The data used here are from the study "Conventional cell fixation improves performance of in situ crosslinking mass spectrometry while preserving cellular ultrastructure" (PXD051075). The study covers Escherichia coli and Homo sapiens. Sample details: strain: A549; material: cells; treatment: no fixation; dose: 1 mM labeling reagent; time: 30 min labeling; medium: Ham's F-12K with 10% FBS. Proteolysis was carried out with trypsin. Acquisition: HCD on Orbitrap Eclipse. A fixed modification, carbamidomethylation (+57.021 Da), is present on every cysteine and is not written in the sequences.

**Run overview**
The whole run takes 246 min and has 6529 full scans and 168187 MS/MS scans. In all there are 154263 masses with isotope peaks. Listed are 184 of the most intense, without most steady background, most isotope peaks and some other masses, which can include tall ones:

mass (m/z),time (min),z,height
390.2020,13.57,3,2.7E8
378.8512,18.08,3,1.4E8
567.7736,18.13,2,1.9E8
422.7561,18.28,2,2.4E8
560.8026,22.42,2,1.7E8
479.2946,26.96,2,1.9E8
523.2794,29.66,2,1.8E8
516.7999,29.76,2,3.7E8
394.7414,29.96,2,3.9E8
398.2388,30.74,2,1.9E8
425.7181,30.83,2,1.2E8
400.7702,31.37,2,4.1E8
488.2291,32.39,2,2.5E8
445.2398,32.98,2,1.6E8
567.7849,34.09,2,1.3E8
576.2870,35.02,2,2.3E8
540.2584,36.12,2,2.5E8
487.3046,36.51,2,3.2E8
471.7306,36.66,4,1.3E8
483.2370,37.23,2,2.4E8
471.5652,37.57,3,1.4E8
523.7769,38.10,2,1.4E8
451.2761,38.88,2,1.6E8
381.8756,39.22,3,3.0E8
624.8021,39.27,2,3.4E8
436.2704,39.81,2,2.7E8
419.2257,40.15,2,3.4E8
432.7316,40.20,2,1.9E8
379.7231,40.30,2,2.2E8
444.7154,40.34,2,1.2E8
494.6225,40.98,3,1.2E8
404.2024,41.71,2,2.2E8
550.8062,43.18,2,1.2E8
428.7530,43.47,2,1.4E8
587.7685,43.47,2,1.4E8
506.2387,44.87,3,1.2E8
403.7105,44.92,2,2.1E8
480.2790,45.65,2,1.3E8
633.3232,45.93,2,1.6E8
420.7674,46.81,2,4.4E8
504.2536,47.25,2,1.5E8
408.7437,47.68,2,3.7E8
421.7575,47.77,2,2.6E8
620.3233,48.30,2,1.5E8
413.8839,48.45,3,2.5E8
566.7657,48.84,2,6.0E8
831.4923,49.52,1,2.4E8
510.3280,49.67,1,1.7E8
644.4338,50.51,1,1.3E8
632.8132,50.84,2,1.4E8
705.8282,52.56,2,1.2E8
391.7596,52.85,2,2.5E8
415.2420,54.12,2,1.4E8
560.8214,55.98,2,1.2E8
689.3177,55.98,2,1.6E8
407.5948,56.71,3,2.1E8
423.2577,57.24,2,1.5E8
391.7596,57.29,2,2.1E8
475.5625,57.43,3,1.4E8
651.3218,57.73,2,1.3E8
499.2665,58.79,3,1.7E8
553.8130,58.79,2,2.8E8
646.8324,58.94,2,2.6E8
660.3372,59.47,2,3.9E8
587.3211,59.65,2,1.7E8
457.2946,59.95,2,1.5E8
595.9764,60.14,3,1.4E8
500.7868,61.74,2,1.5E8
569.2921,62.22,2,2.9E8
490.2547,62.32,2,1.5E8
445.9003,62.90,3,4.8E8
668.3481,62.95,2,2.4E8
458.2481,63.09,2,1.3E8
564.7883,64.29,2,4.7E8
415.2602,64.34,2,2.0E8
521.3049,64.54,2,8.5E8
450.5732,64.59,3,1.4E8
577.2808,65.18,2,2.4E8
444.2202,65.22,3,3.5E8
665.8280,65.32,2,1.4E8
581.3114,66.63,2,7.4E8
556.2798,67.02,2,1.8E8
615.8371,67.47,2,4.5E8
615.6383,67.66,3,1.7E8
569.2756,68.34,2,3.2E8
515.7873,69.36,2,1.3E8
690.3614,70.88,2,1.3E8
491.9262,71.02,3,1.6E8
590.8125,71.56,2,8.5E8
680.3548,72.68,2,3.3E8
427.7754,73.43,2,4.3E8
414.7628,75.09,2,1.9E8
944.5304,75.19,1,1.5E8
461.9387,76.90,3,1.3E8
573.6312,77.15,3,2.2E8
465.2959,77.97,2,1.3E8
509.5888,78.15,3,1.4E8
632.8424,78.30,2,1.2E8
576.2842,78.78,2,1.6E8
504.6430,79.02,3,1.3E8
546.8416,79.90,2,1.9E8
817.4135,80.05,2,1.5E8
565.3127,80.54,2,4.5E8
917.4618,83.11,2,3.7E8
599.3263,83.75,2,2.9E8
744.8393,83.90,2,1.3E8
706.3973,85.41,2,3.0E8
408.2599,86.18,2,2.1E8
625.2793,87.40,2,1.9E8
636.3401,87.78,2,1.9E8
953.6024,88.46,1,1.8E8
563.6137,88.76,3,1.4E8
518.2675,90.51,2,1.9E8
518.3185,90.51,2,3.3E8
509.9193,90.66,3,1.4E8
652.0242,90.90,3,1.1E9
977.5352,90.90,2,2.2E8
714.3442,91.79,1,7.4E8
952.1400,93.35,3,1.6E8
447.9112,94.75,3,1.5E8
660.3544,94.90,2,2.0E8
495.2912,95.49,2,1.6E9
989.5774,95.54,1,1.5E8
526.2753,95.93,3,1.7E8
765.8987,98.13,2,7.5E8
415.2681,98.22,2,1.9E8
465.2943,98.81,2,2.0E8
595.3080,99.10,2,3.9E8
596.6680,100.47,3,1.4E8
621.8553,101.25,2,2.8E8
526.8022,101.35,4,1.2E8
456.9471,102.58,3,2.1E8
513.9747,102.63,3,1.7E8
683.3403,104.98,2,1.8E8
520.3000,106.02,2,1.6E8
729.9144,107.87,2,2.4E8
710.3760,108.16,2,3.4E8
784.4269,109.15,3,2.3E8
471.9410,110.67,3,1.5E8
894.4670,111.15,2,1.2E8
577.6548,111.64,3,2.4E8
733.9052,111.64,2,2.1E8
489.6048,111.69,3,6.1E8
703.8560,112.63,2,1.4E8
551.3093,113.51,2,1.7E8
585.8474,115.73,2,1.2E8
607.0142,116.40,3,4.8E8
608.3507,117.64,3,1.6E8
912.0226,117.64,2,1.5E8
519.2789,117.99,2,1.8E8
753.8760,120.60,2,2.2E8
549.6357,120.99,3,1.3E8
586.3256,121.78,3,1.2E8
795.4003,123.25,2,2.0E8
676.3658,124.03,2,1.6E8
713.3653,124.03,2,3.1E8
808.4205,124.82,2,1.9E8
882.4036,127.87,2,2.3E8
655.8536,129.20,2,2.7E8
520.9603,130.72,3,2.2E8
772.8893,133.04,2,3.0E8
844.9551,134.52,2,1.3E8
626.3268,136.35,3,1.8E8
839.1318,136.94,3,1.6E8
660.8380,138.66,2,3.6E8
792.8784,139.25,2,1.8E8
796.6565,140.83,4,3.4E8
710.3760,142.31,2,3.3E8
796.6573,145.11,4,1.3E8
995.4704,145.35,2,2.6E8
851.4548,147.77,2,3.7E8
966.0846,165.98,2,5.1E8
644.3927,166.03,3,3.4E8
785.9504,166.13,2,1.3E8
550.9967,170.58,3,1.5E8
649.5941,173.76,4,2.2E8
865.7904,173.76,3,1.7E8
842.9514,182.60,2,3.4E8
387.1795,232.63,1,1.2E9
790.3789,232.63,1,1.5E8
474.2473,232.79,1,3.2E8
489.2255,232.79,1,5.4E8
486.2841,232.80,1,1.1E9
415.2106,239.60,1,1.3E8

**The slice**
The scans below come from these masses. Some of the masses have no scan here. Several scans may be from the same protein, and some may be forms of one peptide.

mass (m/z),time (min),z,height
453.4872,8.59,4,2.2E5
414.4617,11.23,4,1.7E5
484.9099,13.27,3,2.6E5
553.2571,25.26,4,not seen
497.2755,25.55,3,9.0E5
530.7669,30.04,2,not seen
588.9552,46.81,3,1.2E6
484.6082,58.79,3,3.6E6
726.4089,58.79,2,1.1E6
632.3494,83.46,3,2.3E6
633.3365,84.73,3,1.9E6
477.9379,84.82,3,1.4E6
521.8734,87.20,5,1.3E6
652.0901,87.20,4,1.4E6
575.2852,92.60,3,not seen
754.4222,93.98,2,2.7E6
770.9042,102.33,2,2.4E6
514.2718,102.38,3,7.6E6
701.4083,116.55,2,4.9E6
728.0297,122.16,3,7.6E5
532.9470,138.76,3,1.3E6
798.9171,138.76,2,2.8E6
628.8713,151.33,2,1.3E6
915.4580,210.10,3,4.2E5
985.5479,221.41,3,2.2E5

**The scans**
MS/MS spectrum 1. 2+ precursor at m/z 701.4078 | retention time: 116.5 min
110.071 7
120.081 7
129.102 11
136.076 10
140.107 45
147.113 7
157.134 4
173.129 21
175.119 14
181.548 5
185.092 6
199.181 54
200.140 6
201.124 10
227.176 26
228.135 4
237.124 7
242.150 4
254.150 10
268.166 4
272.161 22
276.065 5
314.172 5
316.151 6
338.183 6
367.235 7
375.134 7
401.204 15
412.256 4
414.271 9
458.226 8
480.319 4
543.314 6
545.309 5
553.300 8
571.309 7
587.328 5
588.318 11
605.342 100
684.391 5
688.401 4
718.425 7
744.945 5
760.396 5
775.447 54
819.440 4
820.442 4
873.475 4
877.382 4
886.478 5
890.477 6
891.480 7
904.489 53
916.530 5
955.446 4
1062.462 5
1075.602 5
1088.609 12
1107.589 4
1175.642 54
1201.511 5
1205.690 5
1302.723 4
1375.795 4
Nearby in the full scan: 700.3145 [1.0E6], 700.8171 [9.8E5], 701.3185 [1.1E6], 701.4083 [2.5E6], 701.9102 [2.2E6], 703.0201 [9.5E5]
Rank 1: IISK(+56.03)EGIPGLYR, probability 90%
From: Mitochondrial adenyl nucleotide antiporter SLC25A24 (SLC25A24, Q6NUK1)
Peak identities: 175.119 y1 | 338.183 y2 | 605.342 y5 | 718.425 y6 | 775.447 y7 | 904.489 y8 | 1088.609 y9 | 1175.642 y10 | 227.176 b2 | 684.391 b6 | 886.478 y8-H2O | 480.319 b4-H2O | 199.181 a2 | 173.129 int. IS-CO | 201.124 int. IS | 254.150 int. SK(+56.03)-H2O | 268.166 int. GIP | 272.161 int. SK(+56.03) | 314.172 int. K(+56.03)E | 401.204 int. SK(+56.03)E | 458.226 int. SK(+56.03)EG | 136.076 immonium Y

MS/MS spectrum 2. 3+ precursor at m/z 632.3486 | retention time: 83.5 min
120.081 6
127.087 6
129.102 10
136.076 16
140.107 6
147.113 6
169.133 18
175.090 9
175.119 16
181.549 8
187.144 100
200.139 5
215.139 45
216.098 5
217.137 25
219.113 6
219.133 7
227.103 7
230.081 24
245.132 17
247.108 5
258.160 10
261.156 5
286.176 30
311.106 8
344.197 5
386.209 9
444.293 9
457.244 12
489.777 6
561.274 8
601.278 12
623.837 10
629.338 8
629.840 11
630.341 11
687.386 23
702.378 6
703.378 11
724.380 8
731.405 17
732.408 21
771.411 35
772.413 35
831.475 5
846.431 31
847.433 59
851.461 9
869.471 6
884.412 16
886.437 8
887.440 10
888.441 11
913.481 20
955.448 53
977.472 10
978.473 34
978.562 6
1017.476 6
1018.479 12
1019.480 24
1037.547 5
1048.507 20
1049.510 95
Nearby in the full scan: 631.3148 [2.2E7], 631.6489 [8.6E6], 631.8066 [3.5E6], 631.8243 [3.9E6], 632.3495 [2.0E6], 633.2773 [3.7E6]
Rank 1: ITIKNDPSLPEPK(+56.03)CVK, probability 35%
From: Asparagine--tRNA ligase, cytoplasmic (NARS1, O43776), if the peptide is right
Peak identities: 147.113 y1 | 687.386 y5 | 344.197 y5 2+ | 913.481 y7 | 457.244 y7 2+ | 215.139 b2 | 869.471 b8 | 129.102 y1-H2O | 851.461 b8-H2O | 187.144 a2

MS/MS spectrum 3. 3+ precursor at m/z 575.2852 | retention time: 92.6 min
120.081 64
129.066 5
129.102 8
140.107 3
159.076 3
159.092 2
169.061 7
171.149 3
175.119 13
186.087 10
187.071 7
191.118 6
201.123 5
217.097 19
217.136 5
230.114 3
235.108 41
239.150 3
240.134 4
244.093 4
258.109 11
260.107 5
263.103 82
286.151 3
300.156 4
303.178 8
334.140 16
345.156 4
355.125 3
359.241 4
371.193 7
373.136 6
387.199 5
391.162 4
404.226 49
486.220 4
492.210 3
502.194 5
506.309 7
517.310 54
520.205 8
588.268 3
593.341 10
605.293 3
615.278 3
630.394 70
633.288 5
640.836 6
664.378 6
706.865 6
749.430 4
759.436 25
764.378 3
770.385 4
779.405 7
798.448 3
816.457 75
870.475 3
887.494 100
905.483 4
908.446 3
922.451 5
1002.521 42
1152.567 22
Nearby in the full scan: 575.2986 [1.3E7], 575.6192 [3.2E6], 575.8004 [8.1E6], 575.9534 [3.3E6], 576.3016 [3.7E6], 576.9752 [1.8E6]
Rank 1: QMQK(+56.03)PFEDASFALR, probability 75%
From: Peptidyl-prolyl cis-trans isomerase NIMA-interacting 1 (PIN1, Q13526), if the peptide is right
Peak identities: 175.119 y1 | 359.241 y3 | 506.309 y4 | 593.341 y5 | 664.378 y6 | 779.405 y7 | 908.446 y8 | 1152.567 y10 | 260.107 b2 | 120.081 immonium F

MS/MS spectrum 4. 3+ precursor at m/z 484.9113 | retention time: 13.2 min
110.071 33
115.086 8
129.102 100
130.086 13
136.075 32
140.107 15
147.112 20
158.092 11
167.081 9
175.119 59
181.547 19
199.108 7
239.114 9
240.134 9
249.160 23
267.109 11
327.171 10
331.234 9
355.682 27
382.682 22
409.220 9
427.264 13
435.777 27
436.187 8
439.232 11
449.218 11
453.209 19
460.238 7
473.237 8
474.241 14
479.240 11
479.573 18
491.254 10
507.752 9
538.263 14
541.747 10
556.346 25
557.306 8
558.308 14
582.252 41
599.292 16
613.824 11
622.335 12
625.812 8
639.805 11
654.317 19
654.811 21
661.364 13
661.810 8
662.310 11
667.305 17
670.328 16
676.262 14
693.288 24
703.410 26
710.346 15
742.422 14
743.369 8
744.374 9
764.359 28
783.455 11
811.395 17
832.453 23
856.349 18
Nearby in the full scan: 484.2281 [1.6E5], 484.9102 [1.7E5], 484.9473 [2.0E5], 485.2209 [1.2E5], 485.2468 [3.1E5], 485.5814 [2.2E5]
Rank 1: LTRGEADRDTYR, probability 99%
From: Small ribosomal subunit protein eS10 (RPS10, P46783)
Peak identities: 175.119 y1 | 439.232 y3 | 710.346 y5 | 355.682 y5 2+ | 541.747 y9 2+ | 670.328 y11 2+ | 557.306 b5 | 743.369 b7 | 507.752 b9 2+ | 639.805 b11 2+ | 158.092 y1-NH3 | 661.810 y11-NH3 2+ | 479.240 parent-NH3 3+ | 136.075 immonium Y | 479.573 parent-NH3 3+ isotope | 662.310 y11-NH3 2+ isotope

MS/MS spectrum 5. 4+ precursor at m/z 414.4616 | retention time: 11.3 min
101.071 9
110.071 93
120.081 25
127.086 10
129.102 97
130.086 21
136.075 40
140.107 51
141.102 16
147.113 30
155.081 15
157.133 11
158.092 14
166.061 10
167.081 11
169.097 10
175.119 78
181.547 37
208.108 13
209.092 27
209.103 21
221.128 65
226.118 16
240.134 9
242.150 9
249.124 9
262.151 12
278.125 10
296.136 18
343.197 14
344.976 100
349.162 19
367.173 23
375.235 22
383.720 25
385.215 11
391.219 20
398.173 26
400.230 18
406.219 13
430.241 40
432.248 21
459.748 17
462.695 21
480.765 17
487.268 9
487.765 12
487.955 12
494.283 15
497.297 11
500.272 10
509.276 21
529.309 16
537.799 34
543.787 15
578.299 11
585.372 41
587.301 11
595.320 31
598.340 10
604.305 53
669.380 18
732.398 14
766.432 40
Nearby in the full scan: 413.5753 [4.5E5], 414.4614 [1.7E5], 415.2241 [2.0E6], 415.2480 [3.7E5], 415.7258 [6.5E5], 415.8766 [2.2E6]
Rank 1: AHSAPSSGTSSRPGSIR, probability 99%
From: Kinesin-like protein KIFC3 (KIFC3, Q9BVG8)
Peak identities: 175.119 y1 | 375.235 y3 | 529.309 y5 | 430.241 y8 2+ | 480.765 y9 2+ | 509.276 y10 2+ | 209.103 b2 | 296.136 b3 | 367.173 b4 | 158.092 y1-NH3 | 500.272 y10-H2O 2+ | 543.787 y11-H2O 2+ | 587.301 y12-H2O 2+ | 278.125 b3-H2O | 349.162 b4-H2O | 110.071 immonium H

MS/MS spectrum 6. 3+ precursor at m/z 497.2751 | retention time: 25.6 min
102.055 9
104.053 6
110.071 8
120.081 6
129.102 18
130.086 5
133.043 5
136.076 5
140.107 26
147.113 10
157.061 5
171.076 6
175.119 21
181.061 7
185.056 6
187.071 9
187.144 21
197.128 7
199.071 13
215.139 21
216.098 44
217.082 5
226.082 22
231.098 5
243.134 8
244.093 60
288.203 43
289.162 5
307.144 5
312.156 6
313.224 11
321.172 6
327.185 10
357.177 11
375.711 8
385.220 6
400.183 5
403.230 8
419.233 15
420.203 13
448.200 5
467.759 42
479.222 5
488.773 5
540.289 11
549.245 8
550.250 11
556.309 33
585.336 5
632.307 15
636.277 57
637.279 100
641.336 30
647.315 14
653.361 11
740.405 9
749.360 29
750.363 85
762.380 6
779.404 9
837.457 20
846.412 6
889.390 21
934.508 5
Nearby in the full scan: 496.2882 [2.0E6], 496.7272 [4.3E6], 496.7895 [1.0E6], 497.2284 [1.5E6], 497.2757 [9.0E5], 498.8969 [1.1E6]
Rank 1: KK(+56.03)QDPPVTHDLR, probability 60% / K(+56.03)KQDPPVTHDLR, probability 30%
Positional isomers that this scan does not fully resolve.
From: DnaJ homolog subfamily B member 1 (DNAJB1, P25685)
Peak identities (first sequence): 175.119 y1 | 288.203 y2 | 403.230 y3 | 540.289 y4 | 641.336 y5 | 321.172 y5 2+ | 740.405 y6 | 837.457 y7 | 419.233 y7 2+ | 934.508 y8 | 467.759 y8 2+ | 313.224 b2 | 556.309 b4 | 653.361 b5 | 327.185 b5 2+ | 375.711 b6 2+ | 385.220 y3-H2O | 647.315 int. PPVTHD | 110.071 immonium H

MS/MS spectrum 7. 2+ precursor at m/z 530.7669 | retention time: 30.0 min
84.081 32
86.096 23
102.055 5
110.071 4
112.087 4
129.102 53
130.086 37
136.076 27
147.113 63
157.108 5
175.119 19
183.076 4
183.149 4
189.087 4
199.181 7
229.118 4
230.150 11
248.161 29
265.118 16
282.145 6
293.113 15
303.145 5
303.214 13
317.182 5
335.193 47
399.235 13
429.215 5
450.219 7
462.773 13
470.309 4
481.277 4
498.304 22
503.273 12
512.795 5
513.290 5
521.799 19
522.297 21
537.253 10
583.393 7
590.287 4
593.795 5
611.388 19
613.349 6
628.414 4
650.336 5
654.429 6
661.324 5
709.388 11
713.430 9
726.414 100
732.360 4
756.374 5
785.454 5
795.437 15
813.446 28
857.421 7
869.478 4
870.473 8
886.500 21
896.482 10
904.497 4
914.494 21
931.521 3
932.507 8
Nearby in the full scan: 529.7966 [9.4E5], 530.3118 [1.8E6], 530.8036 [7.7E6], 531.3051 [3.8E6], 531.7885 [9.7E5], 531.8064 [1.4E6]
Rank 1: not identified

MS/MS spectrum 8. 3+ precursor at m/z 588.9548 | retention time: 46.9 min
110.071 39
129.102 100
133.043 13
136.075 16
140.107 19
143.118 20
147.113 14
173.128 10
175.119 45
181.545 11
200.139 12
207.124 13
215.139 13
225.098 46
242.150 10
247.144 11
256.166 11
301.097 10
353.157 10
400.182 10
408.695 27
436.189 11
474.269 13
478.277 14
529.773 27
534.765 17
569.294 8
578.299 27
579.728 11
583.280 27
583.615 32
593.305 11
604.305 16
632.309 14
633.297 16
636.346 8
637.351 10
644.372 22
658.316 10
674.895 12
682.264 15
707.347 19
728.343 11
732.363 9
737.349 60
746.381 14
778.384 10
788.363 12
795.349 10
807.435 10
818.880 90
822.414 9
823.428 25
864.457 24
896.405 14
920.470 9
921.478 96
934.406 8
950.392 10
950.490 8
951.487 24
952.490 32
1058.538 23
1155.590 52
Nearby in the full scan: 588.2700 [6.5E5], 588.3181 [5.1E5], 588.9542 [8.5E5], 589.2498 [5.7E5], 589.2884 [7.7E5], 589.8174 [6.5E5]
Rank 1: KYGTCPHGGYGLGLER, probability 99%
From: Asparagine--tRNA ligase, cytoplasmic (NARS1, O43776)
Peak identities: 175.119 y1 | 474.269 y4 | 644.372 y6 | 807.435 y7 | 864.457 y8 | 921.478 y9 | 1058.538 y10 | 529.773 y10 2+ | 1155.590 y11 | 578.299 y11 2+ | 658.316 y12 2+ | 737.349 y14 2+ | 818.880 y15 2+ | 569.294 y11-H2O 2+ | 728.343 y14-H2O 2+ | 583.280 parent-NH3 3+ | 110.071 immonium H | 133.043 immonium C(cam) | 136.075 immonium Y | 583.615 parent-NH3 3+ isotope

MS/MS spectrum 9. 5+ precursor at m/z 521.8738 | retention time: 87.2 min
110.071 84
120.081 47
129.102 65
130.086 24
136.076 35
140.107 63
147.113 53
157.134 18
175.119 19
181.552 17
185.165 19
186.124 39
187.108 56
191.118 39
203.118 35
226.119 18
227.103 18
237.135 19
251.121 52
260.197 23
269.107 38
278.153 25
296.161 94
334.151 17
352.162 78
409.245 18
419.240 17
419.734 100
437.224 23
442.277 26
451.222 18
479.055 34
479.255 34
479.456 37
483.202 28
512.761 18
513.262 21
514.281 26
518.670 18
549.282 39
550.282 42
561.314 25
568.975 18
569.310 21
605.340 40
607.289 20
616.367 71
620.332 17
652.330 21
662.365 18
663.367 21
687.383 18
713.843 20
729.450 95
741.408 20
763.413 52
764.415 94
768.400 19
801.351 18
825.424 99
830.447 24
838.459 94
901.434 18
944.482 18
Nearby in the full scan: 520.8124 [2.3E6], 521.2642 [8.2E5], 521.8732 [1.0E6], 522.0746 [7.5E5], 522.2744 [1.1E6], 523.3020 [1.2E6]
Rank 1: DVHMPK(+56.03)HPELADKNVPNLHVMK, probability 40%
From: Small ribosomal subunit protein eS10 (RPS10, P46783) (or a close relative), if the peptide is right
Peak identities: 147.113 y1 | 278.153 y2 | 514.281 y4 | 741.408 y6 | 838.459 y7 | 419.734 y7 2+ | 568.975 y15 3+ | 479.055 y20 5+ | 352.162 b3 | 483.202 b4 | 901.434 b7 | 451.222 b7 2+ | 713.843 b12 2+ | 129.102 y1-H2O | 130.086 y1-NH3 | 334.151 b3-H2O | 187.108 a2 | 419.240 int. PK(+56.03)H | 550.282 int. HMPK(+56.03) | 561.314 int. PNLHV | 110.071 immonium H | 479.255 y20 5+ isotope | 479.456 y20 5+ 2nd isotope | 569.310 y15 3+ isotope

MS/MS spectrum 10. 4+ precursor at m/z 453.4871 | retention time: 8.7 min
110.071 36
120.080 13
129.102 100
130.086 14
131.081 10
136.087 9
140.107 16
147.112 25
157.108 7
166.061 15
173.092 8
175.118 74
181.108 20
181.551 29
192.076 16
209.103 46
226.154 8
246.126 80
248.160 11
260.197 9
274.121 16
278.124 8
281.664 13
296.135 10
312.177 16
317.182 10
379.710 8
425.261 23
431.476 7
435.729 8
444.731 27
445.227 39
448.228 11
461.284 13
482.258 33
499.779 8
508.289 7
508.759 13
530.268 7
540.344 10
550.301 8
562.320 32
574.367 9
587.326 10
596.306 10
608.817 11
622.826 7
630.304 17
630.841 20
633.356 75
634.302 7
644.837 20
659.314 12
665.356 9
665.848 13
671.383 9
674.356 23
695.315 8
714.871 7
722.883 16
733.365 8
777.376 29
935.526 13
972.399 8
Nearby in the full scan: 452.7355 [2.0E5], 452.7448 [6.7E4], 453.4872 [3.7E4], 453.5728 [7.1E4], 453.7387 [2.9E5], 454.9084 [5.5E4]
Compared with scan 5, this peptide measures about 156.10 Da heavier. The peaks in common include that scan's b2, b3 and y1. Moved by the same mass, divided by the ion's charge: that scan's y8 2+ to 508.289 (y9 2+ here), y10 2+ to 587.326 (y11 2+ here).
Rank 1: AHSAPSSGTSSRPGSIRR, probability 99%
From: Kinesin-like protein KIFC3 (KIFC3, Q9BVG8)
Peak identities: 175.118 y1 | 508.289 y9 2+ | 587.326 y11 2+ | 630.841 y12 2+ | 674.356 y13 2+ | 722.883 y14 2+ | 482.258 y14 3+ | 435.729 y17 4+ | 209.103 b2 | 296.135 b3 | 695.315 b8 | 157.108 y1-H2O | 499.779 y9-NH3 2+ | 550.301 y10-NH3 2+ | 665.356 y13-H2O 2+ | 665.848 y13-NH3 2+ | 278.124 b3-H2O | 181.108 a2 | 110.071 immonium H

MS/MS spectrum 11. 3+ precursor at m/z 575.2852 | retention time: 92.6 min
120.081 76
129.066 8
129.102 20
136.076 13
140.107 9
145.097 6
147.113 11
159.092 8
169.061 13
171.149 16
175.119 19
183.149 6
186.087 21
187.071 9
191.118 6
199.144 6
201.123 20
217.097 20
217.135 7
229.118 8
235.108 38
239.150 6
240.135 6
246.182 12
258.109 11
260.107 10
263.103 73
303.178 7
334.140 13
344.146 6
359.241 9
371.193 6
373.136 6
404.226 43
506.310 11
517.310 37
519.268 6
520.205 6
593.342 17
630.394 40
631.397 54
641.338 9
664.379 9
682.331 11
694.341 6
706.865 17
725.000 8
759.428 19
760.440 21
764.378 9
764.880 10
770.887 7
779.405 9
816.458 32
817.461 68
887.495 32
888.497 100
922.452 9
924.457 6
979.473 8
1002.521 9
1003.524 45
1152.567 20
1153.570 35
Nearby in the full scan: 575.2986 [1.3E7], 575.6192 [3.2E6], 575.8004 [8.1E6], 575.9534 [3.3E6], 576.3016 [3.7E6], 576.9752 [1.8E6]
Rank 1: QMQK(+56.03)PFEDASFALR, probability 40%
From: Peptidyl-prolyl cis-trans isomerase NIMA-interacting 1 (PIN1, Q13526), if the peptide is right
Peak identities: 175.119 y1 | 359.241 y3 | 506.310 y4 | 593.342 y5 | 664.379 y6 | 779.405 y7 | 1152.567 y10 | 260.107 b2 | 120.081 immonium F

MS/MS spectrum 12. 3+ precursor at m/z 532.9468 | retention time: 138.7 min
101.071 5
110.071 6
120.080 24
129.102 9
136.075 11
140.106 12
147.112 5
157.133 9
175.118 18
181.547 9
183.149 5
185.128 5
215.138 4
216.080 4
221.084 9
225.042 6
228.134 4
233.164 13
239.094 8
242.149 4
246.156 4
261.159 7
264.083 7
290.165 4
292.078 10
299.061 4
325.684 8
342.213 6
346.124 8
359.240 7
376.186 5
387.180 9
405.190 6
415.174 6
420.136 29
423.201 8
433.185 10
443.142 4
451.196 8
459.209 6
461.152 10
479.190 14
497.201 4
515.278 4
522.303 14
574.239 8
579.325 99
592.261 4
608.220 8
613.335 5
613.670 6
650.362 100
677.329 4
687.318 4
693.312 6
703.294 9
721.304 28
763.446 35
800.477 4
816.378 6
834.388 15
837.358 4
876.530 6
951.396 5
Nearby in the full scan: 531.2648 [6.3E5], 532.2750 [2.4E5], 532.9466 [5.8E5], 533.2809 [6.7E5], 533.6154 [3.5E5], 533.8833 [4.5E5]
Rank 1: IFDSEEILAGYK(+56.03)R, probability 90%
From: Asparagine--tRNA ligase, cytoplasmic (NARS1, O43776)
Peak identities: 175.118 y1 | 359.240 y2 | 522.303 y3 | 579.325 y4 | 290.165 y4 2+ | 650.362 y5 | 325.684 y5 2+ | 763.446 y6 | 876.530 y7 | 261.159 b2 | 376.186 b3 | 592.261 b5 | 721.304 b6 | 834.388 b7 | 342.213 y2-NH3 | 703.294 b6-H2O | 816.378 b7-H2O | 233.164 a2 | 693.312 a6 | 157.133 int. LA-CO | 185.128 int. LA | 242.149 int. LAG | 346.124 int. SEE | 459.209 int. SEEI | 461.152 int. DSEE | 120.080 immonium F | 136.075 immonium Y

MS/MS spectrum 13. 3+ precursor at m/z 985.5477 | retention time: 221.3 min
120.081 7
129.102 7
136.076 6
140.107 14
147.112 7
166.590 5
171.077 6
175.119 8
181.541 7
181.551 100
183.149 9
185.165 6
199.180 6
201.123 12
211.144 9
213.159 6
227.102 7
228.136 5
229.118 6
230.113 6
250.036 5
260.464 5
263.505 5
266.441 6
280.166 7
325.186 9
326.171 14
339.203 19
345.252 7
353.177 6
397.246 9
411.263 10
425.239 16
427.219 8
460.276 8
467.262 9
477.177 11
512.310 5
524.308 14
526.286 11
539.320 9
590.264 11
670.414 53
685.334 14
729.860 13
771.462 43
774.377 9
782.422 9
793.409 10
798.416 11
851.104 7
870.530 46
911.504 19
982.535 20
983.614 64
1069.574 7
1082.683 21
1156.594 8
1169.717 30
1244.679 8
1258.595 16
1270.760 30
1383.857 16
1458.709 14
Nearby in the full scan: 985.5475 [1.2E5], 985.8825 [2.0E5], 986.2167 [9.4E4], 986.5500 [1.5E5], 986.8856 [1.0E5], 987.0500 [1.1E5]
Rank 1: VTPLQQMLASCTGAILTSVIVTPLDVVK, probability 99%
From: Mitochondrial glutathione transporter SLC25A40 (SLC25A40, Q8TBP6)
Peak identities: 147.112 y1 | 345.252 y3 | 460.276 y4 | 670.414 y6 | 771.462 y7 | 870.530 y8 | 983.614 y9 | 1082.683 y10 | 1169.717 y11 | 1270.760 y12 | 1383.857 y13 | 201.123 b2 | 411.263 b4 | 539.320 b5 | 798.416 b7 | 911.504 b8 | 982.535 b9 | 1069.574 b10 | 1458.709 b14 | 129.102 y1-H2O | 280.166 b3-H2O | 183.149 int. PL-CO | 185.165 int. VI-CO | 211.144 int. PL | 213.159 int. VI | 229.118 int. LD | 230.113 int. TGA | 326.171 int. PLD | 339.203 int. PLQ | 425.239 int. PLDV | 427.219 int. TPLD | 467.262 int. PLQQ | 524.308 int. PLDVV

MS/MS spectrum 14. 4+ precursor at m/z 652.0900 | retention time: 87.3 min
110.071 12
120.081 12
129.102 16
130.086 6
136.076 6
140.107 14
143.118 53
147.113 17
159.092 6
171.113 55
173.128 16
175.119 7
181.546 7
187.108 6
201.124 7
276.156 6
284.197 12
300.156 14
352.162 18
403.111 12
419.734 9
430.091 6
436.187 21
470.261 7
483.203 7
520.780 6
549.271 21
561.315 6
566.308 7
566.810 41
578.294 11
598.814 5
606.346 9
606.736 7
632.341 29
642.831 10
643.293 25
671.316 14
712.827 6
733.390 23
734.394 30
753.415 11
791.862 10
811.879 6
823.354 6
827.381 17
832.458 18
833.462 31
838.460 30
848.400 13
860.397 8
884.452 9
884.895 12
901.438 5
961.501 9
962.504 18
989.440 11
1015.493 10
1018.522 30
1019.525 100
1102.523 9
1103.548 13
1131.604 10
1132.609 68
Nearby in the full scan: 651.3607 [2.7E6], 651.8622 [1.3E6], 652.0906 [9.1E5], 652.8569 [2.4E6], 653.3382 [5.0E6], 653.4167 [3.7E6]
Rank 1: DVHMPK(+56.03)HPELADKNVPNLHVMK, probability 25% / DVHMPKHPELADK(+56.03)NVPNLHVMK, probability 10%
Positional isomers that this scan does not fully resolve.
From: Small ribosomal subunit protein eS10 (RPS10, P46783) (or a close relative), if the peptide is right
Peak identities (first sequence): 147.113 y1 | 838.460 y7 | 419.734 y7 2+ | 352.162 b3 | 483.203 b4 | 901.438 b7 | 884.452 b15 2+ | 129.102 y1-H2O | 130.086 y1-NH3 | 187.108 a2 | 110.071 immonium H

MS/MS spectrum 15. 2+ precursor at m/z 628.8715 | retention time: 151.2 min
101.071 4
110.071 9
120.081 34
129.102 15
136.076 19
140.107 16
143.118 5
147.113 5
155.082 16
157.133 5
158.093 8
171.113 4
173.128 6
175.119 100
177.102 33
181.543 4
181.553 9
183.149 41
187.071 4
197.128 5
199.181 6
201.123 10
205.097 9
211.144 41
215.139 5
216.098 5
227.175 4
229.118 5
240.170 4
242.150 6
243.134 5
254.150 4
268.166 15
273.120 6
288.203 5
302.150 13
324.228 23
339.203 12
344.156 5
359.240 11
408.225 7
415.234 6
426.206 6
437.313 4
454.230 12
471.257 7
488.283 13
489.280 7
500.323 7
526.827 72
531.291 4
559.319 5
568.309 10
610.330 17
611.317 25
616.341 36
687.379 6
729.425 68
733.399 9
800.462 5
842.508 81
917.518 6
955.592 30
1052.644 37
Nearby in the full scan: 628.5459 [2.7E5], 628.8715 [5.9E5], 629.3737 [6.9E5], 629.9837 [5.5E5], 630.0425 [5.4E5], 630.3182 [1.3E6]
Rank 1: GFPLLLQEALR, probability 99%
From: Kinesin-like protein KIFC3 (KIFC3, Q9BVG8)
Peak identities: 175.119 y1 | 288.203 y2 | 359.240 y3 | 488.283 y4 | 616.341 y5 | 729.425 y6 | 842.508 y7 | 955.592 y8 | 1052.644 y9 | 526.827 y9 2+ | 205.097 b2 | 302.150 b3 | 415.234 b4 | 158.093 y1-NH3 | 471.257 y4-NH3 | 177.102 a2 | 183.149 int. PL-CO | 199.181 int. LL-CO | 211.144 int. PL | 227.175 int. LL | 242.150 int. LQ | 324.228 int. PLL | 437.313 int. PLLL | 101.071 immonium Q | 120.081 immonium F

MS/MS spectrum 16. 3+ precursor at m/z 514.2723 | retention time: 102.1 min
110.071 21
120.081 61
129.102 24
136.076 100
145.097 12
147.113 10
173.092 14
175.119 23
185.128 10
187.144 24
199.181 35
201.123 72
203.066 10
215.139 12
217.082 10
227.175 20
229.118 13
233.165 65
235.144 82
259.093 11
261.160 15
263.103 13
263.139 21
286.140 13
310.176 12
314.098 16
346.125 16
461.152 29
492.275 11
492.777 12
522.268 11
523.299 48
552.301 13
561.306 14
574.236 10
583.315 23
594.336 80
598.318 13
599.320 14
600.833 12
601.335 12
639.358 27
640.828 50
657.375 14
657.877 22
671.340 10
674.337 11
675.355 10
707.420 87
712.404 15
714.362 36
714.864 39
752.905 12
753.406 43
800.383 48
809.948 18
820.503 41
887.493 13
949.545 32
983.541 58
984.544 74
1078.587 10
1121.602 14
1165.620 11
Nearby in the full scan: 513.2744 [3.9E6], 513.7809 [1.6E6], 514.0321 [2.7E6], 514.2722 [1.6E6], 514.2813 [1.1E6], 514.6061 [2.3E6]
Relative to scan 12, the neutral mass is about 56.02 Da lighter. Shared peaks include scan 12's b2 and y1. Shifted by that mass: scan 12's y4 to 523.299, y5 to 594.336, y6 to 707.420, y7 to 820.503.
Rank 1: IFDSEEILAGYKR, probability 99%
From: Asparagine--tRNA ligase, cytoplasmic (NARS1, O43776)
Peak identities: 175.119 y1 | 523.299 y4 | 594.336 y5 | 707.420 y6 | 820.503 y7 | 949.545 y8 | 1078.587 y9 | 1165.620 y10 | 583.315 y10 2+ | 640.828 y11 2+ | 714.362 y12 2+ | 261.160 b2 | 233.165 a2 | 346.125 int. SEE | 461.152 int. DSEE | 120.081 immonium F | 136.076 immonium Y | 714.864 y12 2+ isotope

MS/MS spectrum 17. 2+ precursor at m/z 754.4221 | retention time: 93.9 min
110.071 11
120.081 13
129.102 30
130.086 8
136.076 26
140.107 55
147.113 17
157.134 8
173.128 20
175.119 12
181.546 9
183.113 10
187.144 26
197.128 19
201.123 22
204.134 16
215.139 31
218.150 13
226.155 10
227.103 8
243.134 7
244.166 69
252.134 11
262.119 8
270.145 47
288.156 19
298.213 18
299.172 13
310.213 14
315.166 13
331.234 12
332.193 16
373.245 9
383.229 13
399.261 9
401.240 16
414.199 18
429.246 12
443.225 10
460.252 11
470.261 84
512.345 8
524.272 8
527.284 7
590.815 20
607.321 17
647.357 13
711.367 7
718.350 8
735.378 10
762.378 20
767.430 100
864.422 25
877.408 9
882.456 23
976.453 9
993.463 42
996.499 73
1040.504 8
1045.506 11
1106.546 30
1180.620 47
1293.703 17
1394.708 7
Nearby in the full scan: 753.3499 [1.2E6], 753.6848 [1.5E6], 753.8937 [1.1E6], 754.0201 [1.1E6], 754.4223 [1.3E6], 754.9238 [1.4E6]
Rank 1: ITIK(+56.03)NDPSLPEPK, probability 90%
From: Asparagine--tRNA ligase, cytoplasmic (NARS1, O43776)
Peak identities: 147.113 y1 | 244.166 y2 | 470.261 y4 | 767.430 y7 | 882.456 y8 | 996.499 y9 | 1180.620 y10 | 590.815 y10 2+ | 1293.703 y11 | 647.357 y11 2+ | 215.139 b2 | 512.345 b4 | 129.102 y1-H2O | 130.086 y1-NH3 | 226.155 y2-H2O | 197.128 b2-H2O | 310.213 b3-H2O | 187.144 a2 | 173.128 int. SL-CO | 183.113 int. SL-H2O | 201.123 int. SL | 227.103 int. PE | 298.213 int. IK(+56.03) | 299.172 int. K(+56.03)N | 399.261 int. TIK(+56.03) | 414.199 int. K(+56.03)ND | 524.272 int. PSLPE | 527.284 int. IK(+56.03)ND

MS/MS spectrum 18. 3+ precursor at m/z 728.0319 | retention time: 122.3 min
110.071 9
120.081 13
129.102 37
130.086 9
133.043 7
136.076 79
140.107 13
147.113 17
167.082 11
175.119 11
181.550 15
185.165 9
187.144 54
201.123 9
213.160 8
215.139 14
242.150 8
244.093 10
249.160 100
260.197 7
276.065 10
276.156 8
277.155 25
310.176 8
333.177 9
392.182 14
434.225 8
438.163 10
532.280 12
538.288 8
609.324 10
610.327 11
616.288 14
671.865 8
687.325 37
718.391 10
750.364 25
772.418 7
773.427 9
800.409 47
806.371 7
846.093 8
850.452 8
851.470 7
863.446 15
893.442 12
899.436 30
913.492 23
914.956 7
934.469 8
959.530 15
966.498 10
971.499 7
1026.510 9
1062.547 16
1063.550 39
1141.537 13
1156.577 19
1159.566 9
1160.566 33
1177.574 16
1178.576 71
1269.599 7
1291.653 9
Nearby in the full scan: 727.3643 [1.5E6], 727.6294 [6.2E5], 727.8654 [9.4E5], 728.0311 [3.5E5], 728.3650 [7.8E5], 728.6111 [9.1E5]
Rank 1: RMEAQALLQDYISTQSAKE, probability 99%
From: Alanyl-tRNA editing protein Aarsd1 (AARSD1, Q9BTE6)
Peak identities: 276.156 y2 | 434.225 y4 | 750.364 y7 | 863.446 y8 | 1026.510 y9 | 1141.537 y10 | 1269.599 y11 | 616.288 b5 | 687.325 b6 | 800.409 b7 | 913.492 b8 | 1156.577 b10 | 772.418 a7 | 392.182 int. DYI | 136.076 immonium Y

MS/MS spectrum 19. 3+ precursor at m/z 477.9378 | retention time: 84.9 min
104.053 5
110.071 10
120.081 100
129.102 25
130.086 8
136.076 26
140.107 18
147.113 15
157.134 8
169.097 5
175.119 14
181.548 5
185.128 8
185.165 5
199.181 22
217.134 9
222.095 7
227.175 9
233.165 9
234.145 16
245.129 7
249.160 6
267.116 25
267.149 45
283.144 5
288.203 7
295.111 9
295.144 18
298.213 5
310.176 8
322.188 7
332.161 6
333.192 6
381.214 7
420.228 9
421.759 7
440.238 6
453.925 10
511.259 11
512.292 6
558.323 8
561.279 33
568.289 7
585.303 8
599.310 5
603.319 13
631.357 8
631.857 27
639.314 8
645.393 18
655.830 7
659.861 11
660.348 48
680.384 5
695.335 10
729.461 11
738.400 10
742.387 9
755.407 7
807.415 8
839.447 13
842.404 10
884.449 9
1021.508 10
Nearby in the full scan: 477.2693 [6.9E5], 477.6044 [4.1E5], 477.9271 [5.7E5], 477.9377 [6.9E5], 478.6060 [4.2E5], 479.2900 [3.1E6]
Rank 1: ILK(+56.03)HEGLGAFYK, probability 90%
From: Mitochondrial adenyl nucleotide antiporter SLC25A24 (SLC25A24, Q6NUK1)
Peak identities: 147.113 y1 | 310.176 y2 | 585.303 y5 | 755.407 y7 | 884.449 y8 | 1021.508 y9 | 511.259 y9 2+ | 603.319 y10 2+ | 659.861 y11 2+ | 227.175 b2 | 129.102 y1-H2O | 130.086 y1-NH3 | 199.181 a2 | 110.071 immonium H | 120.081 immonium F | 136.076 immonium Y

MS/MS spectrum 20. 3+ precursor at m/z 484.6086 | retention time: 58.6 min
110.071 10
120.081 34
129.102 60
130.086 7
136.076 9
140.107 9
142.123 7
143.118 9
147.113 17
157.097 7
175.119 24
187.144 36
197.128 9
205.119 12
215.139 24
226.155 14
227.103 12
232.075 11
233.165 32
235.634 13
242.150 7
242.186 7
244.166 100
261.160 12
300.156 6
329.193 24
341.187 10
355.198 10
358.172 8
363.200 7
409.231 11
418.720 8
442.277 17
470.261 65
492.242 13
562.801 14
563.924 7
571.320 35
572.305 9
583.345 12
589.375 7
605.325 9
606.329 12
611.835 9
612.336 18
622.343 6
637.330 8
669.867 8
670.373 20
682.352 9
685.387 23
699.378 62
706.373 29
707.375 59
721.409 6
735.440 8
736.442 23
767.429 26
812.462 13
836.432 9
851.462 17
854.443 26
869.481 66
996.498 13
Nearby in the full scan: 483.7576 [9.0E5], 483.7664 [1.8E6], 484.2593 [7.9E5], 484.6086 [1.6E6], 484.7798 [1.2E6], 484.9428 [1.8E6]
Compared with scan 17, this peptide measures about 56.03 Da lighter. The peaks in common include that scan's b2, y1, y2, y4, y7 and y9. Shifted by that mass, divided by the ion's charge: that scan's y10 2+ to 562.801.
Rank 1: ITIKNDPSLPEPK, probability 99%
From: Asparagine--tRNA ligase, cytoplasmic (NARS1, O43776)
Peak identities: 147.113 y1 | 244.166 y2 | 470.261 y4 | 235.634 y4 2+ | 583.345 y5 | 670.373 y6 | 767.429 y7 | 996.498 y9 | 562.801 y10 2+ | 669.867 y12 2+ | 215.139 b2 | 685.387 b6 | 869.481 b8 | 129.102 y1-H2O | 130.086 y1-NH3 | 226.155 y2-H2O | 355.198 y3-H2O | 197.128 b2-H2O | 851.462 b8-H2O | 187.144 a2 | 358.172 int. KND
Likely co-fragmented peptide: IFTIESTR (2+), giving 175.119 y1 | 261.160 b2 | 363.200 y3 | 492.242 y4 | 605.325 y5 | 706.373 y6

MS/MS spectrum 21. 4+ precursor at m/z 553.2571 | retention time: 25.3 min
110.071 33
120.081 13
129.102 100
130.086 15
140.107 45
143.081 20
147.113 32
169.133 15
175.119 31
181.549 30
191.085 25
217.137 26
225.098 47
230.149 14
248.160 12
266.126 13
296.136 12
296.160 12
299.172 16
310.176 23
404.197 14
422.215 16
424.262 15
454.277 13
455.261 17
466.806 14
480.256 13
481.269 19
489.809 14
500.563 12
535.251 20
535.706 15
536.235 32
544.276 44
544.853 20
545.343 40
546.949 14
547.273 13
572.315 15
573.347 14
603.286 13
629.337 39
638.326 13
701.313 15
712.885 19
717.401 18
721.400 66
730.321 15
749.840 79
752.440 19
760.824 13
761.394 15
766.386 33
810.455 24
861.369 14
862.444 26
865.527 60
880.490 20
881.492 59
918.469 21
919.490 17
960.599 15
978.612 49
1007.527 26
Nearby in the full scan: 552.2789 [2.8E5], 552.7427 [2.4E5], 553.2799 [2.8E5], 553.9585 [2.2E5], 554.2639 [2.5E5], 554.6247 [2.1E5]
Rank 1: TKPAGPCPGCEHSQESAQLR, probability 90%
From: Kinesin-like protein KIFC3 (KIFC3, Q9BVG8)
Peak identities: 175.119 y1 | 918.469 y8 | 701.313 y12 2+ | 749.840 y13 2+ | 230.149 b2 | 455.261 b5 | 310.176 b3-NH3 | 110.071 immonium H

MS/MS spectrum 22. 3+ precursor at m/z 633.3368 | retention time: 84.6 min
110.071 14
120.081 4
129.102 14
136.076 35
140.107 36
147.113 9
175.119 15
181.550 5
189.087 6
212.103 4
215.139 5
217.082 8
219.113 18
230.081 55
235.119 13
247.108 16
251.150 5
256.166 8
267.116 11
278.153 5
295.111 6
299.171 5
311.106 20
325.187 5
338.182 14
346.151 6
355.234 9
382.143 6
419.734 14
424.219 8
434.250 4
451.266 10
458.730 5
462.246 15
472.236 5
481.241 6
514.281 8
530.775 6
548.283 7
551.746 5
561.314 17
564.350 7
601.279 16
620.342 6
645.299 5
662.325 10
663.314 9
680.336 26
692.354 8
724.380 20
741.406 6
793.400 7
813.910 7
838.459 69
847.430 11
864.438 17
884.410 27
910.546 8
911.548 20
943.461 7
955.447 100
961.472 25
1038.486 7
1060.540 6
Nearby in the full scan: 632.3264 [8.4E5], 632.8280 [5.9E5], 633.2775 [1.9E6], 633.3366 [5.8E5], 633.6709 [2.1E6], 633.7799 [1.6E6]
Rank 1: HPELADK(+56.03)NVPNLHVMK, probability 90%
From: Small ribosomal subunit protein eS10 (RPS10, P46783) (or a close relative)
Peak identities: 147.113 y1 | 278.153 y2 | 514.281 y4 | 741.406 y6 | 838.459 y7 | 419.734 y7 2+ | 235.119 b2 | 548.283 b5 | 663.314 b6 | 847.430 b7 | 424.219 b7 2+ | 961.472 b8 | 481.241 b8 2+ | 1060.540 b9 | 530.775 b9 2+ | 129.102 y1-H2O | 724.380 y6-NH3 | 346.151 b3-H2O | 645.299 b6-H2O | 943.461 b8-H2O | 472.236 b8-H2O 2+ | 325.187 int. PNL | 462.246 int. PNLH | 561.314 int. PNLHV | 692.354 int. PNLHVM | 110.071 immonium H

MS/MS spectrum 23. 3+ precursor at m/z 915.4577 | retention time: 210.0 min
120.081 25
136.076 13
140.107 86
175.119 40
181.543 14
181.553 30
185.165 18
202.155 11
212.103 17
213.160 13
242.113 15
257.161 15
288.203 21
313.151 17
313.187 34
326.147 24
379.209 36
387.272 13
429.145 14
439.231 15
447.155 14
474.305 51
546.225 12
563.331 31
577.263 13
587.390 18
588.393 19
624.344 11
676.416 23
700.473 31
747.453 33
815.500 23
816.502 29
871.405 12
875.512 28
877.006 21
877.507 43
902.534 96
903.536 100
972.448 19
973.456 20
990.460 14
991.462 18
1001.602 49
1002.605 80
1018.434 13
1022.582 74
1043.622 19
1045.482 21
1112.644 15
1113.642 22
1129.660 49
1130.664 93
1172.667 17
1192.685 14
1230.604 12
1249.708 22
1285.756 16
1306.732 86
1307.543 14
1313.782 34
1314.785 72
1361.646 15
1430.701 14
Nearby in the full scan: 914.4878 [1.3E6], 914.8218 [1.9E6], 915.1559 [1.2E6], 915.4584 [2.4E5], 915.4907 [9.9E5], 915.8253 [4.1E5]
Rank 1: IVDDCGGAFTMGTIGGGIFQAIK(+56.03)GFR, probability 40%
From: Mitochondrial import inner membrane translocase subunit Tim17-A (TIMM17A, Q99595), if the peptide is right
Peak identities: 175.119 y1 | 379.209 y3 | 563.331 y4 | 676.416 y5 | 747.453 y6 | 875.512 y7 | 1022.582 y8 | 1192.685 y10 | 1249.708 y11 | 1306.732 y12 | 213.160 b2 | 1018.434 b10-H2O | 1307.543 b13-H2O | 185.165 a2 | 313.187 int. QAI | 120.081 immonium F

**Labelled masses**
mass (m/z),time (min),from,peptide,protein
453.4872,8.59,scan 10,AHSAPSSGTSSRPGSIRR,KIFC3
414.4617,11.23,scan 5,AHSAPSSGTSSRPGSIR,KIFC3
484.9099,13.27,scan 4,LTRGEADRDTYR,RPS10
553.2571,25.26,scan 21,TKPAGPCPGCEHSQESAQLR,KIFC3
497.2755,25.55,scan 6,KK(+56.03)QDPPVTHDLR (site uncertain),DNAJB1
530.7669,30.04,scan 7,unknown,-
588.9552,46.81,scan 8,KYGTCPHGGYGLGLER,NARS1
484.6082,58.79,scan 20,ITIKNDPSLPEPK,NARS1
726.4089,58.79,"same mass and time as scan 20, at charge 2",ITIKNDPSLPEPK,NARS1
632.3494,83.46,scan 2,ITIKNDPSLPEPK(+56.03)CVK (only a guess),"NARS1, if the peptide is right"
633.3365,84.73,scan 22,HPELADK(+56.03)NVPNLHVMK,RPS10 (or a close relative)
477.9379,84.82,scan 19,ILK(+56.03)HEGLGAFYK,SLC25A24
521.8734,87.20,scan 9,DVHMPK(+56.03)HPELADKNVPNLHVMK (only a guess),"RPS10 (or a close relative), if the peptide is right"
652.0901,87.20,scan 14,DVHMPK(+56.03)HPELADKNVPNLHVMK (only a guess),"RPS10 (or a close relative), if the peptide is right"
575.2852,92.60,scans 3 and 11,QMQK(+56.03)PFEDASFALR (uncertain),"PIN1, if the peptide is right"
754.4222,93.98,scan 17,ITIK(+56.03)NDPSLPEPK,NARS1
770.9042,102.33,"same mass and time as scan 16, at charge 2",IFDSEEILAGYKR,NARS1
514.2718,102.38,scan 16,IFDSEEILAGYKR,NARS1
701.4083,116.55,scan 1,IISK(+56.03)EGIPGLYR,SLC25A24
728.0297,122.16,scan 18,RMEAQALLQDYISTQSAKE,AARSD1
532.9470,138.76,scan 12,IFDSEEILAGYK(+56.03)R,NARS1
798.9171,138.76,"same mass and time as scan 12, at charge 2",IFDSEEILAGYK(+56.03)R,NARS1
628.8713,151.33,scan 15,GFPLLLQEALR,KIFC3
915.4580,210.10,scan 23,IVDDCGGAFTMGTIGGGIFQAIK(+56.03)GFR (only a guess),"TIMM17A, if the peptide is right"
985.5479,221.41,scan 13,VTPLQQMLASCTGAILTSVIVTPLDVVK,SLC25A40

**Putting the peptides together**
- Scans 1 and 19: 2 peptides of Mitochondrial adenyl nucleotide antiporter SLC25A24 (SLC25A24, Q6NUK1). These scans cover residues 334-345 and 434-445 of its 477 residues.
- Scans 4 and 22: 2 peptides of Small ribosomal subunit protein eS10 (RPS10, P46783). These scans cover residues 32-47 and 117-128 of its 165 residues. 1 of the peptides could also come from a close relative. Scans 9 and 14 may belong here too.
- Scans 5, 10, 15 and 21: 4 peptides of Kinesin-like protein KIFC3 (KIFC3, Q9BVG8). These scans cover residues 162-181, 391-401 and 803-820 of its 833 residues.
- Scans 8, 12, 16, 17 and 20: 3 peptides of Asparagine--tRNA ligase, cytoplasmic (NARS1, O43776). These scans cover residues 101-113, 479-491 and 507-522 of its 548 residues. Scan 2 may belong here too.